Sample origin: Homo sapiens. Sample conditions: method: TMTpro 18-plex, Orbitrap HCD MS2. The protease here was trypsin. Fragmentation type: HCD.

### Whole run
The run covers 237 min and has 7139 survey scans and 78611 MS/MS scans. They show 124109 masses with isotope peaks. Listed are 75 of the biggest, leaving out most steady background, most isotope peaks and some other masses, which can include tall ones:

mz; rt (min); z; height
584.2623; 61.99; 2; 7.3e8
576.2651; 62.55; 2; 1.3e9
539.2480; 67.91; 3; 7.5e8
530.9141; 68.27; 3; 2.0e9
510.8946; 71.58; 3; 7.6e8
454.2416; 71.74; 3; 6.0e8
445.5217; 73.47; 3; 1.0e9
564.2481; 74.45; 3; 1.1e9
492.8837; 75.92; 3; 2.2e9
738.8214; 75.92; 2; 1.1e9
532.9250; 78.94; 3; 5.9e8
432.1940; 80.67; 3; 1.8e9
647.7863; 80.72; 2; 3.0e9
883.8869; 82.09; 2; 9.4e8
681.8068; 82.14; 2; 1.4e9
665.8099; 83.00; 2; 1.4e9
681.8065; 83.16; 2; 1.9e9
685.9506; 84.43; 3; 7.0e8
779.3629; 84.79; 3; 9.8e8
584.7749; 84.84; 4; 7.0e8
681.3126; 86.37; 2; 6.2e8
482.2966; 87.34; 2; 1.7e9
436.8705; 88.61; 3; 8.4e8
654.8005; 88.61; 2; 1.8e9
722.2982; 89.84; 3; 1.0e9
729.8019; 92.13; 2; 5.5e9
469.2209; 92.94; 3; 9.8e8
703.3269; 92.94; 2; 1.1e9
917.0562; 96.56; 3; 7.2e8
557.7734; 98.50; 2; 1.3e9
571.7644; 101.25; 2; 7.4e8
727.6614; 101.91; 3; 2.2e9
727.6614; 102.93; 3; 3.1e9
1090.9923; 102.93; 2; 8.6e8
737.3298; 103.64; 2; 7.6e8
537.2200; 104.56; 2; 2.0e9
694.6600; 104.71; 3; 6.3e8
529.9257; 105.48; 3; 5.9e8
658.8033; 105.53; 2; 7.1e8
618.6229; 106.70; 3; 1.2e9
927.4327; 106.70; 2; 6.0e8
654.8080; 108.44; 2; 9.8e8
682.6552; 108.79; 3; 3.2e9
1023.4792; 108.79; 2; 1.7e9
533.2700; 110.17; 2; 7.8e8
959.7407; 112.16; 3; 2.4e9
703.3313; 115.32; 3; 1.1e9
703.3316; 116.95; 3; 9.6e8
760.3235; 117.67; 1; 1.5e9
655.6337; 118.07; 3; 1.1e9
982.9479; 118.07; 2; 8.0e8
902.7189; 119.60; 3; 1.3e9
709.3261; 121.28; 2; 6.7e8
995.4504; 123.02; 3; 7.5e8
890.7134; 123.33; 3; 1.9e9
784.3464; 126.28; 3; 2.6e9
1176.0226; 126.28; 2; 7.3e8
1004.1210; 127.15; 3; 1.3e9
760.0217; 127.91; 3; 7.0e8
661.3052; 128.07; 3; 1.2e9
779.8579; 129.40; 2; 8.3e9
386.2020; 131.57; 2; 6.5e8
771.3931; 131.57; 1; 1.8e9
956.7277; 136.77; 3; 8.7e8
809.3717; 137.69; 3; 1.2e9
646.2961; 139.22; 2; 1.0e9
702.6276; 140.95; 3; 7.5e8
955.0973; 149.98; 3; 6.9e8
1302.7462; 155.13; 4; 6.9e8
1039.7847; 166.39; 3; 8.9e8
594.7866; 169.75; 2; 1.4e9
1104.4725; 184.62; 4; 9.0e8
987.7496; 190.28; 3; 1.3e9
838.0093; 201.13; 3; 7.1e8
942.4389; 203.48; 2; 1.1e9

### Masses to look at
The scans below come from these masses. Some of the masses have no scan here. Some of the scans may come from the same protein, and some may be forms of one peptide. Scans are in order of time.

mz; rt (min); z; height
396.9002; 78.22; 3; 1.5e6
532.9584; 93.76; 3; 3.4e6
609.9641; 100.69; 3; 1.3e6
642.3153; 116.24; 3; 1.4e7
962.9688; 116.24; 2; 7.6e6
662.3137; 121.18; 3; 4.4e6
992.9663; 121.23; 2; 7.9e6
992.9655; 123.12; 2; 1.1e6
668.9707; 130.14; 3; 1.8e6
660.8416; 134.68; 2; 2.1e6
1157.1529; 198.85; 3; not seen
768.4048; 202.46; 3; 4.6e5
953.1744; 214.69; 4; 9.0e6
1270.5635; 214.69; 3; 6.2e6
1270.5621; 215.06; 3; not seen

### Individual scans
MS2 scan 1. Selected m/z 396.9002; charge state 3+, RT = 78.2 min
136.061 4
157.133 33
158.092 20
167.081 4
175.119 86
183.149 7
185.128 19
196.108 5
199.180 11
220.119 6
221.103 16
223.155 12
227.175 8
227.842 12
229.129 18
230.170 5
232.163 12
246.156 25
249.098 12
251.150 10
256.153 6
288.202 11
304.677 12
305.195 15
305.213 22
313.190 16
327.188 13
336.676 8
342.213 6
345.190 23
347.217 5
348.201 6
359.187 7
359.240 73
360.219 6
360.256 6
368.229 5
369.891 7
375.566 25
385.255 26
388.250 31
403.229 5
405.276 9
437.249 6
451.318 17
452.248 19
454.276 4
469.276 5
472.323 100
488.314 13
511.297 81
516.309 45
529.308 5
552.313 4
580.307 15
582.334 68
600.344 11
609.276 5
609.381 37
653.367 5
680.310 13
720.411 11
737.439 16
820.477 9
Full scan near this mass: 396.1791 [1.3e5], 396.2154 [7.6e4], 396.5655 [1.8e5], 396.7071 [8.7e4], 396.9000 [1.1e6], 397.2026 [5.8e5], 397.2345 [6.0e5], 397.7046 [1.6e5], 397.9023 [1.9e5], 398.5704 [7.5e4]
What each peak is: 472.323 = y4, 175.119 = y1, 359.240 = y3, 516.309 = b2-CH4SO, 609.381 = y5, 246.156 = y2, 375.566 = p-CH4SO+++, 305.213 = cleaved tag, 158.092 = y1-NH3, 452.248 = b1, 229.129 = y2-NH3, 737.439 = y6, 305.195 = y5++, 580.307 = b2, 720.411 = y6-NH3, 359.187 = b3++, 342.213 = y3-NH3, 653.367 = b3-CH4SO, 552.313 = a2
Best hit: (tmtpro)-M(ox)QHLIAR
ID confidence: 99%

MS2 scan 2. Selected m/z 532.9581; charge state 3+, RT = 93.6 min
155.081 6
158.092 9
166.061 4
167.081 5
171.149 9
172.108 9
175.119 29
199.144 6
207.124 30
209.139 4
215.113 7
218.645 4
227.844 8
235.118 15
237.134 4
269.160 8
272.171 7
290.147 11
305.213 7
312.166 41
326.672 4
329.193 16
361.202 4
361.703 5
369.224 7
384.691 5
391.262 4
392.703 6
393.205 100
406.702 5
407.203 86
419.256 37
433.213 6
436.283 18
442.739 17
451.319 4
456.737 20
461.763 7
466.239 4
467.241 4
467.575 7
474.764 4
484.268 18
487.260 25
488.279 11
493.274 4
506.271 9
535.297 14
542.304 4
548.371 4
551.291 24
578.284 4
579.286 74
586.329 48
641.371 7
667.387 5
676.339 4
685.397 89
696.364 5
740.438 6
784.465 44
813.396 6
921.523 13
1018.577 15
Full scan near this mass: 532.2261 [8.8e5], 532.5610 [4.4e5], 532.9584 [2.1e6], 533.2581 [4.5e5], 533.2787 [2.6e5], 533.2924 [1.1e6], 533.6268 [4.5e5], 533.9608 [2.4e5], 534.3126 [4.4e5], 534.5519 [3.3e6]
What each peak is: 685.397 = y7, 407.203 = b4++, 579.286 = b2, 586.329 = y6, 784.465 = y8, 312.166 = y3-NH3, 419.256 = b1, 207.124 = PH-CO internal, 175.119 = y1, 487.260 = y5, 551.291 = a2, 456.737 = b5++, 329.193 = y3, 1018.577 = y10, 235.118 = PH internal, 921.523 = y9, 158.092 = y1-NH3, 506.271 = b6++, 171.149 = VV-CO internal, 215.113 = y2-NH3, 305.213 = cleaved tag, 199.144 = VV internal, 813.396 = b4, 155.081 = PG internal, 667.387 = y7-H2O, 676.339 = b3, 237.134 = HV internal, 391.262 = a1, 209.139 = HV-CO internal
Best hit: (tmtpro)-NC(cam)PHVVVGTPGR
ID confidence: 99%

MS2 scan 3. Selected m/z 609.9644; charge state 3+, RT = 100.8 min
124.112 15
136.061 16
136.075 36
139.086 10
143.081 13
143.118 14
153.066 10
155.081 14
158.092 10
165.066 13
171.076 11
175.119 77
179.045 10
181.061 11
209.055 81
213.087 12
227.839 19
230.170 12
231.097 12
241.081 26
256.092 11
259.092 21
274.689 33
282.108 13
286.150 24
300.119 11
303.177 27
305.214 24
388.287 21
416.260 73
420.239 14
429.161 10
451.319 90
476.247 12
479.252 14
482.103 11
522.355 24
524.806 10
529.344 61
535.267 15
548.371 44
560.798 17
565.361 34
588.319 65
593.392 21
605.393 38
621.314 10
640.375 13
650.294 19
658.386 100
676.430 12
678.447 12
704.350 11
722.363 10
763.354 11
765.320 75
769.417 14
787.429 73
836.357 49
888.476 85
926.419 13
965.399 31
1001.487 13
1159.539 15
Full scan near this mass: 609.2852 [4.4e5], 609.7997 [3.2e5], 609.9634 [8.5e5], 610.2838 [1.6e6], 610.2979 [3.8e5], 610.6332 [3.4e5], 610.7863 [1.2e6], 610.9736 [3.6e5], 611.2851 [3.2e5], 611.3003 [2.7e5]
What each peak is: 451.319 = y1, 765.320 = b4, 836.357 = b5, 548.371 = y2, 605.393 = y3, 274.689 = y2++, 965.399 = b6, 305.214 = cleaved tag, 650.294 = b3, 535.267 = b2, 420.239 = b1
Best hit: (tmtpro)-DDDDAEEEGPK(tmtpro)
ID confidence: 99%
Probably mixed in: (tmtpro)-DNSTM(ox)GYM(ox)AAK(tmtpro) [z=3] - 522.355 = y2, 593.392 = y3, 621.314 = b3, 722.363 = b4, 926.419 = b6

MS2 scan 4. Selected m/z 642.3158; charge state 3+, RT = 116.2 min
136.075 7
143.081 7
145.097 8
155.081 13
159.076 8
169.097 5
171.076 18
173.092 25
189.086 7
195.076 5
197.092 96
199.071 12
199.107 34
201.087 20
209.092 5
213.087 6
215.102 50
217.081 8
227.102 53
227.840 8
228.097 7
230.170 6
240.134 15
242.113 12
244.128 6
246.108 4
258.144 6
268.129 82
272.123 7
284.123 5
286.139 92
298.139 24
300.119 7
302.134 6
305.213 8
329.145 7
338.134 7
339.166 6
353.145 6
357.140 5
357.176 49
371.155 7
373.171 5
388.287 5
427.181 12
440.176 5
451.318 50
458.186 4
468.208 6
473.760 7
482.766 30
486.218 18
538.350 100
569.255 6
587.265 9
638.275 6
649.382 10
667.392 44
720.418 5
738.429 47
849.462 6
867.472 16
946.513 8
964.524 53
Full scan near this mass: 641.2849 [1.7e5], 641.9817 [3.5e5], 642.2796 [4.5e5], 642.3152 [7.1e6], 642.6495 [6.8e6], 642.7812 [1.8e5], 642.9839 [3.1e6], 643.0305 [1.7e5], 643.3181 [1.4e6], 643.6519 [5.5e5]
What each peak is: 538.350 = y2, 197.092 = b2-H2O, 286.139 = b3, 268.129 = b3-H2O, 227.102 = EP internal, 964.524 = y6, 451.318 = y1, 215.102 = b2, 357.176 = b4, 738.429 = y4, 667.392 = y3, 199.107 = EP-CO internal, 482.766 = y6++, 173.092 = TA internal, 298.139 = PEA internal, 201.087 = AE internal, 171.076 = TS-H2O internal, 486.218 = b5, 867.472 = y5, 155.081 = TA-H2O internal, 199.071 = SE-H2O internal, 427.181 = EPEA internal, 649.382 = y3-H2O, 587.265 = b6, 946.513 = y6-H2O, 145.097 = TA-CO internal, 217.081 = SE internal, 159.076 = SA internal, 305.213 = cleaved tag, 189.086 = TS internal, 228.097 = SAS-H2O internal, 143.081 = AA internal, 473.760 = y6-H2O++, 272.123 = AAE internal, 468.208 = b5-H2O, 569.255 = b6-H2O, 339.166 = b4-H2O, 258.144 = a3, 849.462 = y5-H2O, 244.128 = TAA internal, 302.134 = AET internal, 720.418 = y4-H2O, 209.092 = EP-H2O internal, 373.171 = TAAE internal, 284.123 = AET-H2O internal, 246.108 = SAS internal
Best hit: (ac)-ATAAETSASEPEAESK(tmtpro)
ID confidence: 99%

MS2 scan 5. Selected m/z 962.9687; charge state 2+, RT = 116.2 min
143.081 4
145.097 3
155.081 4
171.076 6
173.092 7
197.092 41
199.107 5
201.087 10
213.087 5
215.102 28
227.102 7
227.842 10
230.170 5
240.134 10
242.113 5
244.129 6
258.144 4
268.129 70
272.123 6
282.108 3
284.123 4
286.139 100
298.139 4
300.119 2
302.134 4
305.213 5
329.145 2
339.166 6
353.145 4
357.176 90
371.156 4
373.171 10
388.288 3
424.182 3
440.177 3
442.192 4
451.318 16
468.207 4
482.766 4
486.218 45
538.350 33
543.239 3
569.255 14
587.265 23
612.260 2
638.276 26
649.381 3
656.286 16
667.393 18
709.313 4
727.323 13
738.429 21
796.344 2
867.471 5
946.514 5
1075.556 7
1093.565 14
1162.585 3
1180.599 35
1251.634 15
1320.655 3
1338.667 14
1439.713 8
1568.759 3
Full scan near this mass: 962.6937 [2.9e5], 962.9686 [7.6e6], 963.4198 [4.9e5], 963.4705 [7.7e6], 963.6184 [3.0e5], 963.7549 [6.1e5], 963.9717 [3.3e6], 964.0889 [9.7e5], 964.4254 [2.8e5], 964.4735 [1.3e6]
Same neutral mass as scan 4, at another charge and at about the same time. Shared peaks include that scan's b4, b5, b6, y1, y2, y3, y4 and y5.
What each peak is: 286.139 = b3, 357.176 = b4, 268.129 = b3-H2O, 486.218 = b5, 197.092 = b2-H2O, 1180.599 = y8, 538.350 = y2, 215.102 = b2, 587.265 = b6, 738.429 = y4, 667.393 = y3, 451.318 = y1, 656.286 = b7-H2O, 1251.634 = y9, 1093.565 = y7, 1338.667 = y10, 569.255 = b6-H2O, 727.323 = b8-H2O, 201.087 = AE internal, 373.171 = TAAE internal, 1439.713 = y11, 173.092 = TA internal, 1075.556 = y7-H2O, 227.102 = EP internal, 272.123 = AAE internal, 244.129 = TAA internal, 339.166 = b4-H2O, 946.514 = y6-H2O, 305.213 = cleaved tag, 199.107 = EP-CO internal, 867.471 = y5, 258.144 = a3, 302.134 = AET internal, 298.139 = PEA internal, 284.123 = AET-H2O internal, 468.207 = b5-H2O, 143.081 = AA internal, 155.081 = TA-H2O internal, 1162.585 = y8-H2O, 1320.655 = y10-H2O, 145.097 = TA-CO internal, 1568.759 = y12, 649.381 = y3-H2O
Best hit: (ac)-ATAAETSASEPEAESK(tmtpro)
ID confidence: 99%

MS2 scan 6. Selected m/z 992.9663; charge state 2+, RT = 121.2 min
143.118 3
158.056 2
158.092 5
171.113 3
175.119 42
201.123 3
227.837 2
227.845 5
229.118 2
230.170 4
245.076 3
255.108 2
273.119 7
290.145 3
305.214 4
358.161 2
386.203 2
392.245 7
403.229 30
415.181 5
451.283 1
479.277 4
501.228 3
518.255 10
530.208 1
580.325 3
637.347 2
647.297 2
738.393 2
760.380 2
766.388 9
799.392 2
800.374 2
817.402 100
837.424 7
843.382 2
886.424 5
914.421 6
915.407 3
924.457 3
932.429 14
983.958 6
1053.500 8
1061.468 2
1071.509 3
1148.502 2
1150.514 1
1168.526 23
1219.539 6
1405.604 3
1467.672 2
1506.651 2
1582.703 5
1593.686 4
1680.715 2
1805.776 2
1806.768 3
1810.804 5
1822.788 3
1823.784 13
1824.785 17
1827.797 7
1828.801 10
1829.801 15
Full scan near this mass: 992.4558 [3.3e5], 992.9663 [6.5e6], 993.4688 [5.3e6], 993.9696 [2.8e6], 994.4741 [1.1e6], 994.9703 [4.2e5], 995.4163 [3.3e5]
What each peak is: 817.402 = y7, 175.119 = y1, 403.229 = y3, 1168.526 = b9, 932.429 = y8, 518.255 = y4, 766.388 = b5, 1053.500 = b8, 273.119 = y2-NH3, 392.245 = b1, 837.424 = b6, 1219.539 = y11, 983.958 = p-H2O++, 914.421 = y8-H2O, 1810.804 = b15, 415.181 = EN(deam)GL internal, 158.092 = y1-NH3, 1582.703 = b13, 1593.686 = y15, 479.277 = b2, 305.214 = cleaved tag, 290.145 = y2, 924.457 = b7, 201.123 = DI-CO internal, 580.325 = b3, 171.113 = GL internal, 915.407 = y8-NH3, 1405.604 = y13, 245.076 = EN(deam) internal, 143.118 = GL-CO internal, 501.228 = y4-NH3, 637.347 = b4, 1467.672 = b12, 358.161 = LED internal, 738.393 = a5, 800.374 = y7-NH3, 386.203 = y3-NH3, 1148.502 = y10, 1506.651 = y14, 229.118 = DI internal, 760.380 = y6, 799.392 = y7-H2O, 647.297 = y5, 1061.468 = y9, 451.283 = a2, 1150.514 = b9-H2O
Best hit: (tmtpro)-SSTGEASEN(deam)GLEDIDR
ID confidence: 99%

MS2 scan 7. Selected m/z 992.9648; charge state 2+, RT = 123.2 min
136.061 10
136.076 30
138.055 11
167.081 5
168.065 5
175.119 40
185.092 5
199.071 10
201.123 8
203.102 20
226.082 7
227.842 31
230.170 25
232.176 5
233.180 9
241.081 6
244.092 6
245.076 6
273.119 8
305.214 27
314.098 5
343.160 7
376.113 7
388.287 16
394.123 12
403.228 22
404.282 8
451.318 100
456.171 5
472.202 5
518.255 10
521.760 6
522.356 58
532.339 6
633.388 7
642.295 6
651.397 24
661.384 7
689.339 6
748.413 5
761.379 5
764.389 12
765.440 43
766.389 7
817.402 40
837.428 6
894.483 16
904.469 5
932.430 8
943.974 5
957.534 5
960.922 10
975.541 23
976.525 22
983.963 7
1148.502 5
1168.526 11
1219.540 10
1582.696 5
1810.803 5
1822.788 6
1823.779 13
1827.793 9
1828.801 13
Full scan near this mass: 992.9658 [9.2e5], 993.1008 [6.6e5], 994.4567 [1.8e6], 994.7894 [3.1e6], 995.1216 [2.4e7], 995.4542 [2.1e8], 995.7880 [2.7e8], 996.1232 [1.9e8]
Same precursor as scan 6, but 2 min later. Recurring here: that scan's b15, y1, y3, y4, y7, y8, y10 and y11.
What each peak is: 817.402 = y7, 175.119 = y1, 305.214 = cleaved tag, 403.228 = y3, 1168.526 = b9, 518.255 = y4, 1219.540 = y11, 273.119 = y2-NH3, 932.430 = y8, 766.389 = b5, 983.963 = p-H2O++, 837.428 = b6, 1810.803 = b15, 1148.502 = y10, 1582.696 = b13
Best hit: (tmtpro)-SSTGEASEN(deam)GLEDIDR
ID confidence: 80%

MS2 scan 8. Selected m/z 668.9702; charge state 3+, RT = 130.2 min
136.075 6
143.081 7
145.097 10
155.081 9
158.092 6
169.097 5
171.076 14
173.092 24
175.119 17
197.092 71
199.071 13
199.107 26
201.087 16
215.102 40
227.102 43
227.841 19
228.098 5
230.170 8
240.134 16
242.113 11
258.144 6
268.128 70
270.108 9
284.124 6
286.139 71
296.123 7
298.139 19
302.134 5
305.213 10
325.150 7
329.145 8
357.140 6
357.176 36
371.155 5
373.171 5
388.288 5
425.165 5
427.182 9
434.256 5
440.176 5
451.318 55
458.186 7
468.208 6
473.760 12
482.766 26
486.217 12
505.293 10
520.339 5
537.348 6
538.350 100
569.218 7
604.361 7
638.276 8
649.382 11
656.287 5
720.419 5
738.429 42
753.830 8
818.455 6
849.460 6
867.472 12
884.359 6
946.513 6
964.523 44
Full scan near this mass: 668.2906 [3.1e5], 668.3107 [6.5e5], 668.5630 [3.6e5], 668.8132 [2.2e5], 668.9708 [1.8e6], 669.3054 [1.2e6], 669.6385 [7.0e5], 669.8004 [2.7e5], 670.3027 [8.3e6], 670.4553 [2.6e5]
What each peak is: 538.350 = y2, 197.092 = b2-H2O, 286.139 = b3, 268.128 = b3-H2O, 451.318 = y1, 964.523 = y6, 227.102 = EP internal, 738.429 = y4, 215.102 = b2, 357.176 = b4, 199.107 = EP-CO internal, 482.766 = y6++, 173.092 = TA internal, 298.139 = PEA internal, 201.087 = AE internal, 867.472 = y5, 486.217 = b5, 473.760 = y6-H2O++, 649.382 = y3-H2O, 305.213 = cleaved tag, 145.097 = TA-CO internal, 155.081 = TA-H2O internal, 427.182 = EPEA internal, 143.081 = AA internal, 284.124 = AET-H2O internal, 946.513 = y6-H2O, 849.460 = y5-H2O, 468.208 = b5-H2O, 258.144 = a3, 520.339 = y2-H2O, 720.419 = y4-H2O, 302.134 = AET internal, 373.171 = TAAE internal, 656.287 = b7-H2O
Best hit: (ac)-ATAAETSAS(ph)EPEAESK(tmtpro)
ID confidence: 45%
Close rivals: (ac)-ATAAETS(ph)ASEPEAESK(tmtpro) (prob. 30%); (ac)-ATAAET(ph)SASEPEAESK(tmtpro) (prob. 20%)

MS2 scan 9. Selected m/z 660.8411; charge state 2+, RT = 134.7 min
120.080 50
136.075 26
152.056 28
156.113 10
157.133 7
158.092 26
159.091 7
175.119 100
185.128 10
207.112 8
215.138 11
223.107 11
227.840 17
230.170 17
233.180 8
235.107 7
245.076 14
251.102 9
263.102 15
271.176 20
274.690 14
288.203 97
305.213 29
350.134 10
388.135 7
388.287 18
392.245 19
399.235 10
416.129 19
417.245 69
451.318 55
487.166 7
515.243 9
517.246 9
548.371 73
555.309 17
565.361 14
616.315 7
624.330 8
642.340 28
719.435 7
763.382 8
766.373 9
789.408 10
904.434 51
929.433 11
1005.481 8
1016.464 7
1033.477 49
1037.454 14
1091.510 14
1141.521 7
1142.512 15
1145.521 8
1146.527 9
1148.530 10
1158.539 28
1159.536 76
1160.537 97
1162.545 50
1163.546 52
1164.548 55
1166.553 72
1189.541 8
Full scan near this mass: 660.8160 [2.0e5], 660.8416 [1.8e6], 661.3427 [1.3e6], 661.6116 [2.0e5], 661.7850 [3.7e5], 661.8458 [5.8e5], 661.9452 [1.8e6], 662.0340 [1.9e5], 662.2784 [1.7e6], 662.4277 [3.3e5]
What each peak is: 175.119 = y1, 288.203 = y2, 417.245 = y3, 904.434 = b5, 120.080 = imm F, 1033.477 = b6, 305.213 = cleaved tag, 642.340 = b3, 136.075 = imm Y, 158.092 = y1-NH3, 271.176 = y2-NH3, 392.245 = b1, 555.309 = b2, 929.433 = y7, 350.134 = SFD internal, 399.235 = y3-H2O, 789.408 = b4, 766.373 = y6, 515.243 = y4-NH3, 1005.481 = a6, 624.330 = b3-H2O
Best hit: (tmtpro)-SYSFDEIR
ID confidence: 99%

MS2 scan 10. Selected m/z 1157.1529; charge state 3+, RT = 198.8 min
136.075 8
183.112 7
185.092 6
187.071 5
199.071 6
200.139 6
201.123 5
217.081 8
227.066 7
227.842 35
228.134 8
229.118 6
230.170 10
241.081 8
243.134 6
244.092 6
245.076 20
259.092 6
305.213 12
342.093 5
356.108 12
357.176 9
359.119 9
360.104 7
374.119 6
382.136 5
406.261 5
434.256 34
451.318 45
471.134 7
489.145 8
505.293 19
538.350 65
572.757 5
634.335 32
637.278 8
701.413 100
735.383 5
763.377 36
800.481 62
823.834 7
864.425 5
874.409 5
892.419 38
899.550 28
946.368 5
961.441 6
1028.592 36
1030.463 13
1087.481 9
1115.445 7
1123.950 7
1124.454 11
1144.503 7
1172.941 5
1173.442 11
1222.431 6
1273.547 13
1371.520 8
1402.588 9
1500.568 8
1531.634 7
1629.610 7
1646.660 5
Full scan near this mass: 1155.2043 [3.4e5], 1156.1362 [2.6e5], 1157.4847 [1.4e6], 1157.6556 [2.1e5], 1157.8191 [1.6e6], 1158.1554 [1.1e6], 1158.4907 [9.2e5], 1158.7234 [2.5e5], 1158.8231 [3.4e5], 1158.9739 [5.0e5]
What each peak is: no assignments
Best hit: unidentified

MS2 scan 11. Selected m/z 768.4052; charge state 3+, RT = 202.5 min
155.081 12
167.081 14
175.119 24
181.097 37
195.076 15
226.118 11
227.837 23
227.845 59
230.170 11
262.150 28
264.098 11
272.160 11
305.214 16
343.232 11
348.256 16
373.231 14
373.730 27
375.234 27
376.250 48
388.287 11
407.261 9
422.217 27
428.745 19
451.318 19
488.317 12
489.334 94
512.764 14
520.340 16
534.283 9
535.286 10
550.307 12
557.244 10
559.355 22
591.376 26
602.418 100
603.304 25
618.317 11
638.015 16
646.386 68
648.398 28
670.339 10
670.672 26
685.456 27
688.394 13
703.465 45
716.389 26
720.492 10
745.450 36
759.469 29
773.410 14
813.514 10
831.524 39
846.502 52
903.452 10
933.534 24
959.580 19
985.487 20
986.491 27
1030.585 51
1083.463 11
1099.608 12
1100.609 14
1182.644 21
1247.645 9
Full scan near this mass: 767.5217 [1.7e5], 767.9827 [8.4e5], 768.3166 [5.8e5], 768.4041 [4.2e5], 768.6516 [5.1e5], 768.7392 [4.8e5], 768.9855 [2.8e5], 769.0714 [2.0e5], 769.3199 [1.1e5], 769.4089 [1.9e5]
What each peak is: 602.418 = b3, 489.334 = b2, 646.386 = y6, 846.502 = y8, 1030.585 = y10, 376.250 = b1, 703.465 = b4, 831.524 = b5, 759.469 = y7, 262.150 = y2, 375.234 = y3, 685.456 = b4-H2O, 933.534 = y9, 175.119 = y1, 559.355 = y5, 959.580 = b6, 348.256 = a1, 305.214 = cleaved tag, 1100.609 = y11-H3PO4 13C, 1099.608 = y11-H3PO4, 550.307 = y11-H3PO4++, 488.317 = y4, 272.160 = LSA internal, 813.514 = b5-H2O
Best hit: (tmtpro)-AILTQQM(ox)S(ph)PSSLSALLSR
ID confidence: 99%

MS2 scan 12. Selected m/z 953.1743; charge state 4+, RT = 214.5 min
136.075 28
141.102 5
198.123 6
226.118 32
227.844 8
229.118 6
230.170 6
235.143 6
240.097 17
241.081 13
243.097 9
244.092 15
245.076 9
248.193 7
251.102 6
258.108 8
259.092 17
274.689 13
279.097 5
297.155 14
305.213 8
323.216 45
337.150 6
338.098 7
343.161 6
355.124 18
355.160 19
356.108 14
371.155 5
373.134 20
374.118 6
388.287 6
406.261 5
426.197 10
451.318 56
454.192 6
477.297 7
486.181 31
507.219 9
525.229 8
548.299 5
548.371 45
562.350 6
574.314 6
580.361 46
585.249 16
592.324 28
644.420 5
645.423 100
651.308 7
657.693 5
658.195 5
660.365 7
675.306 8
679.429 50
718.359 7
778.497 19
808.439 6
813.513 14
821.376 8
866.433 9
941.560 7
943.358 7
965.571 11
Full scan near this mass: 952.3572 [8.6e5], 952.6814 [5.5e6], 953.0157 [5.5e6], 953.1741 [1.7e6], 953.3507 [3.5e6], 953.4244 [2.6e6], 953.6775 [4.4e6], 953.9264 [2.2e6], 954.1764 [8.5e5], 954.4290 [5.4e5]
What each peak is: 645.423 = y3, 451.318 = y1, 323.216 = y3++, 548.371 = y2, 226.118 = PQ internal, 486.181 = b4, 136.075 = imm Y, 373.134 = EQD internal, 355.160 = EPQ internal, 355.124 = EQD-H2O internal, 240.097 = EQ-H2O internal, 259.092 = EE internal, 585.249 = b5, 244.092 = QD internal, 813.513 = y5, 297.155 = PQA internal, 356.108 = DEE-H2O internal, 274.689 = y2++, 241.081 = EE-H2O internal, 426.197 = EPQA internal, 245.076 = DE internal, 243.097 = b2, 866.433 = y13++, 258.108 = EQ internal, 305.213 = cleaved tag, 943.358 = b8, 718.359 = y10++, 651.308 = PQAPQE internal, 343.161 = a3, 337.150 = EPQ-H2O internal, 251.102 = DY-CO internal, 374.118 = DEE internal, 198.123 = PQ-CO internal, 229.118 = VE internal, 279.097 = DY internal, 371.155 = b3
Best hit: (ac)-AEQDVENDLLDYDEEEEPQAPQEST(ph)PAPPK(tmtpro)
ID confidence: 55%
Close rivals: (ac)-AEQDVENDLLDYDEEEEPQAPQES(ph)TPAPPK(tmtpro) (prob. 35%)

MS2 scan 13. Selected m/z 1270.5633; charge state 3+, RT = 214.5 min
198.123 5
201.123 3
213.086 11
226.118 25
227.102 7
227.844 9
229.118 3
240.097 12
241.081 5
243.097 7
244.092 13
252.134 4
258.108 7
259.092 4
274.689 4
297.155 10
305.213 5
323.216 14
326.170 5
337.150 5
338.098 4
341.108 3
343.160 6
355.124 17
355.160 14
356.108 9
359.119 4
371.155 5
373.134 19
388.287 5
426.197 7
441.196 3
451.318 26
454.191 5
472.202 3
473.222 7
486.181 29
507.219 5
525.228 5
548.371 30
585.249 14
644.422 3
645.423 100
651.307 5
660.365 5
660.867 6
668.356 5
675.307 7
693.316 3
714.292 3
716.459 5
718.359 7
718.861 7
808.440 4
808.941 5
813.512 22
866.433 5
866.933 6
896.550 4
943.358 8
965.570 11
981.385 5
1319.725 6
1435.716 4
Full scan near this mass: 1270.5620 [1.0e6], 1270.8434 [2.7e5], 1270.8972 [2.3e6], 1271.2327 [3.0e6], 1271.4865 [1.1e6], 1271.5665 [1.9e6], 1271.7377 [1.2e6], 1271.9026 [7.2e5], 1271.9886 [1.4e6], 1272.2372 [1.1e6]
What each peak is: 645.423 = y3, 548.371 = y2, 486.181 = b4, 451.318 = y1, 226.118 = PQ internal, 813.512 = y5, 373.134 = EQD internal, 355.124 = EQD-H2O internal, 585.249 = b5, 355.160 = EPQ internal, 323.216 = y3++, 244.092 = QD internal, 240.097 = EQ-H2O internal, 297.155 = PQA internal, 943.358 = b8, 227.102 = EP internal, 718.861 = y10++ 13C, 426.197 = EPQA internal, 258.108 = EQ internal, 243.097 = b2, 718.359 = y10++, 343.160 = a3, 866.933 = y13++ 13C, 305.213 = cleaved tag, 866.433 = y13++, 337.150 = EPQ-H2O internal, 651.307 = PQAPQE internal, 371.155 = b3, 716.459 = y4, 198.123 = PQ-CO internal, 241.081 = EE-H2O internal, 896.550 = y6-H3PO4, 259.092 = EE internal, 359.119 = END internal, 274.689 = y2++, 1435.716 = y10, 714.292 = b6, 472.202 = EQDV internal, 201.123 = VE-CO internal, 341.108 = END-H2O internal, 229.118 = VE internal
Best hit: (ac)-AEQDVENDLLDYDEEEEPQAPQEST(ph)PAPPK(tmtpro)
ID confidence: 85%
Close rivals: (ac)-AEQDVENDLLDYDEEEEPQAPQES(ph)TPAPPK(tmtpro) (prob. 5%)

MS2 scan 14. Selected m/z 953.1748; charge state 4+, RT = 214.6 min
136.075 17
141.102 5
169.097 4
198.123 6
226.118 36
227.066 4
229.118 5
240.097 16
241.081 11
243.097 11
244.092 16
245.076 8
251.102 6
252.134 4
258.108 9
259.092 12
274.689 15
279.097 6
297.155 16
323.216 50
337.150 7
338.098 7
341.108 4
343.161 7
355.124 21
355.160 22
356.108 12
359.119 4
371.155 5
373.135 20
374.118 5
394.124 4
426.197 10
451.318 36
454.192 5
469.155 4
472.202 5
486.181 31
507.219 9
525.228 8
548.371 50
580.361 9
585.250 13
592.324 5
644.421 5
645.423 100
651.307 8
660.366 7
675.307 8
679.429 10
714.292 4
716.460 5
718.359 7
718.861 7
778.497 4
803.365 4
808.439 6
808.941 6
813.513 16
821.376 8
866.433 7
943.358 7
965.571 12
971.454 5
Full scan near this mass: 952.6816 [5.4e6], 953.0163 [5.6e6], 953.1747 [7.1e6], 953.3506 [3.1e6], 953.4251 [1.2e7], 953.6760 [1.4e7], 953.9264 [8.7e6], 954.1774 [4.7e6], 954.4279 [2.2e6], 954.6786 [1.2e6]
The same neutral mass as scan 13, in a different charge state and at about the same time. The peaks in common include scan 13's y2, y2++, y3, y3++, y4, y5, y10++ and y13++.
What each peak is: 645.423 = y3, 323.216 = y3++, 548.371 = y2, 451.318 = y1, 226.118 = PQ internal, 486.181 = b4, 355.160 = EPQ internal, 355.124 = EQD-H2O internal, 373.135 = EQD internal, 136.075 = imm Y, 240.097 = EQ-H2O internal, 244.092 = QD internal, 813.513 = y5, 297.155 = PQA internal, 274.689 = y2++, 585.250 = b5, 356.108 = DEE-H2O internal, 259.092 = EE internal, 241.081 = EE-H2O internal, 243.097 = b2, 426.197 = EPQA internal, 258.108 = EQ internal, 245.076 = DE internal, 651.307 = PQAPQE internal, 343.161 = a3, 718.861 = y10++ 13C, 718.359 = y10++, 943.358 = b8, 337.150 = EPQ-H2O internal, 866.433 = y13++, 198.123 = PQ-CO internal, 251.102 = DY-CO internal, 279.097 = DY internal, 371.155 = b3, 141.102 = AP-CO internal, 716.460 = y4, 229.118 = VE internal, 472.202 = EQDV internal, 374.118 = DEE internal, 394.124 = DYD internal, 469.155 = b4-NH3, 359.119 = END internal, 169.097 = AP internal, 714.292 = b6, 341.108 = END-H2O internal, 227.066 = DE-H2O internal
Best hit: (ac)-AEQDVENDLLDYDEEEEPQAPQEST(ph)PAPPK(tmtpro)
ID confidence: 50%
Close rivals: (ac)-AEQDVENDLLDYDEEEEPQAPQES(ph)TPAPPK(tmtpro) (prob. 35%)

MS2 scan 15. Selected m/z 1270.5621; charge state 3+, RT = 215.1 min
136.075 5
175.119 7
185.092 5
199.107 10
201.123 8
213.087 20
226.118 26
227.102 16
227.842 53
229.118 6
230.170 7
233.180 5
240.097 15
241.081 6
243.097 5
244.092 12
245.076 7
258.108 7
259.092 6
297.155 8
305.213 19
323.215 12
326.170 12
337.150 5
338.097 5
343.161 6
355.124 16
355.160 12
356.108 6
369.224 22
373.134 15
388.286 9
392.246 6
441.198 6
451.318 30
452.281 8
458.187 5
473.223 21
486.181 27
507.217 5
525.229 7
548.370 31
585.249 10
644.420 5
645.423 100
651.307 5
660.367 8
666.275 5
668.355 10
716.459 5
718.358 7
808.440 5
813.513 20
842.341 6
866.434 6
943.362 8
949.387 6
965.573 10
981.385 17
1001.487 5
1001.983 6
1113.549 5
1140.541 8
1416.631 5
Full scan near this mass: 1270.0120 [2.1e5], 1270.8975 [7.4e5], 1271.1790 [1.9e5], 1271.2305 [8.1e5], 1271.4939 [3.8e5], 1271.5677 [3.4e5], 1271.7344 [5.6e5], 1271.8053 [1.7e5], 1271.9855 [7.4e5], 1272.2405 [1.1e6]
Same precursor as scan 13. Recurring here: scan 13's y1, y2, y3, y3++, y4, y5, y10++ and y13++.
What each peak is: 645.423 = y3, 548.370 = y2, 451.318 = y1, 486.181 = b4, 813.513 = y5, 305.213 = cleaved tag, 355.124 = EQD-H2O internal, 373.134 = EQD internal, 323.215 = y3++, 355.160 = EPQ internal, 585.249 = b5, 297.155 = PQA internal, 943.362 = b8, 718.358 = y10++, 866.434 = y13++, 343.161 = a3, 136.075 = imm Y, 458.187 = a4, 337.150 = EPQ-H2O internal, 243.097 = b2, 716.459 = y4, 651.307 = PQAPQE internal
Best hit: (ac)-AEQDVENDLLDYDEEEEPQAPQEST(ph)PAPPK(tmtpro)
ID confidence: 55%
Close rivals: (ac)-AEQDVENDLLDYDEEEEPQAPQES(ph)TPAPPK(tmtpro) (prob. 35%)

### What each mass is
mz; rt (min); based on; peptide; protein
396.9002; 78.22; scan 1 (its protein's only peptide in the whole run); (tmtpro)-M(ox)QHLIAR; PKM (rests on one peptide)
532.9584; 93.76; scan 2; (tmtpro)-NC(cam)PHVVVGTPGR; DDX39A
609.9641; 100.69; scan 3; (tmtpro)-DDDDAEEEGPK(tmtpro); TCF25
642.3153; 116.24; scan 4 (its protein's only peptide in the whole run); (ac)-ATAAETSASEPEAESK(tmtpro); SART3 (rests on one peptide)
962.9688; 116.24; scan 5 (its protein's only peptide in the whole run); (ac)-ATAAETSASEPEAESK(tmtpro); SART3 (rests on one peptide)
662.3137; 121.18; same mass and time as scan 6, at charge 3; (tmtpro)-SSTGEASEN(deam)GLEDIDR; TCF25
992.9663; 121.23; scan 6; (tmtpro)-SSTGEASEN(deam)GLEDIDR; TCF25
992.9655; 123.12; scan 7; (tmtpro)-SSTGEASEN(deam)GLEDIDR (uncertain); TCF25, if the peptide is right
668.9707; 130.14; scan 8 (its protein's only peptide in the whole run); (ac)-ATAAETSAS(ph)EPEAESK(tmtpro) (site uncertain); SART3 (rests on one peptide)
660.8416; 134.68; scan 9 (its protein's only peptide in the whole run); (tmtpro)-SYSFDEIR; NAMPT (rests on one peptide)
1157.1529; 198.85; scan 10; no label; -
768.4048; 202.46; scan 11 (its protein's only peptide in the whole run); (tmtpro)-AILTQQM(ox)S(ph)PSSLSALLSR; KIF17 (rests on one peptide)
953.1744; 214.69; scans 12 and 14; (ac)-AEQDVENDLLDYDEEEEPQAPQEST(ph)PAPPK(tmtpro) (site uncertain); DDX39A
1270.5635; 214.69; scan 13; (ac)-AEQDVENDLLDYDEEEEPQAPQEST(ph)PAPPK(tmtpro) (site uncertain); DDX39A
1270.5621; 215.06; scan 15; (ac)-AEQDVENDLLDYDEEEEPQAPQEST(ph)PAPPK(tmtpro) (site uncertain); DDX39A

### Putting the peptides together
- Scans 2, 12, 13, 14 and 15: 2 peptides of ATP-dependent RNA helicase DDX39A (DDX39A, O00148). These scans cover residues 2-31 and 163-174 of its 427 residues.
- Scans 3 and 6: 2 peptides of Ribosome quality control complex subunit TCF25 (TCF25, Q9BQ70). These scans cover residues 30-40 and 137-152 of its 676 residues. Scan 7 may belong here too.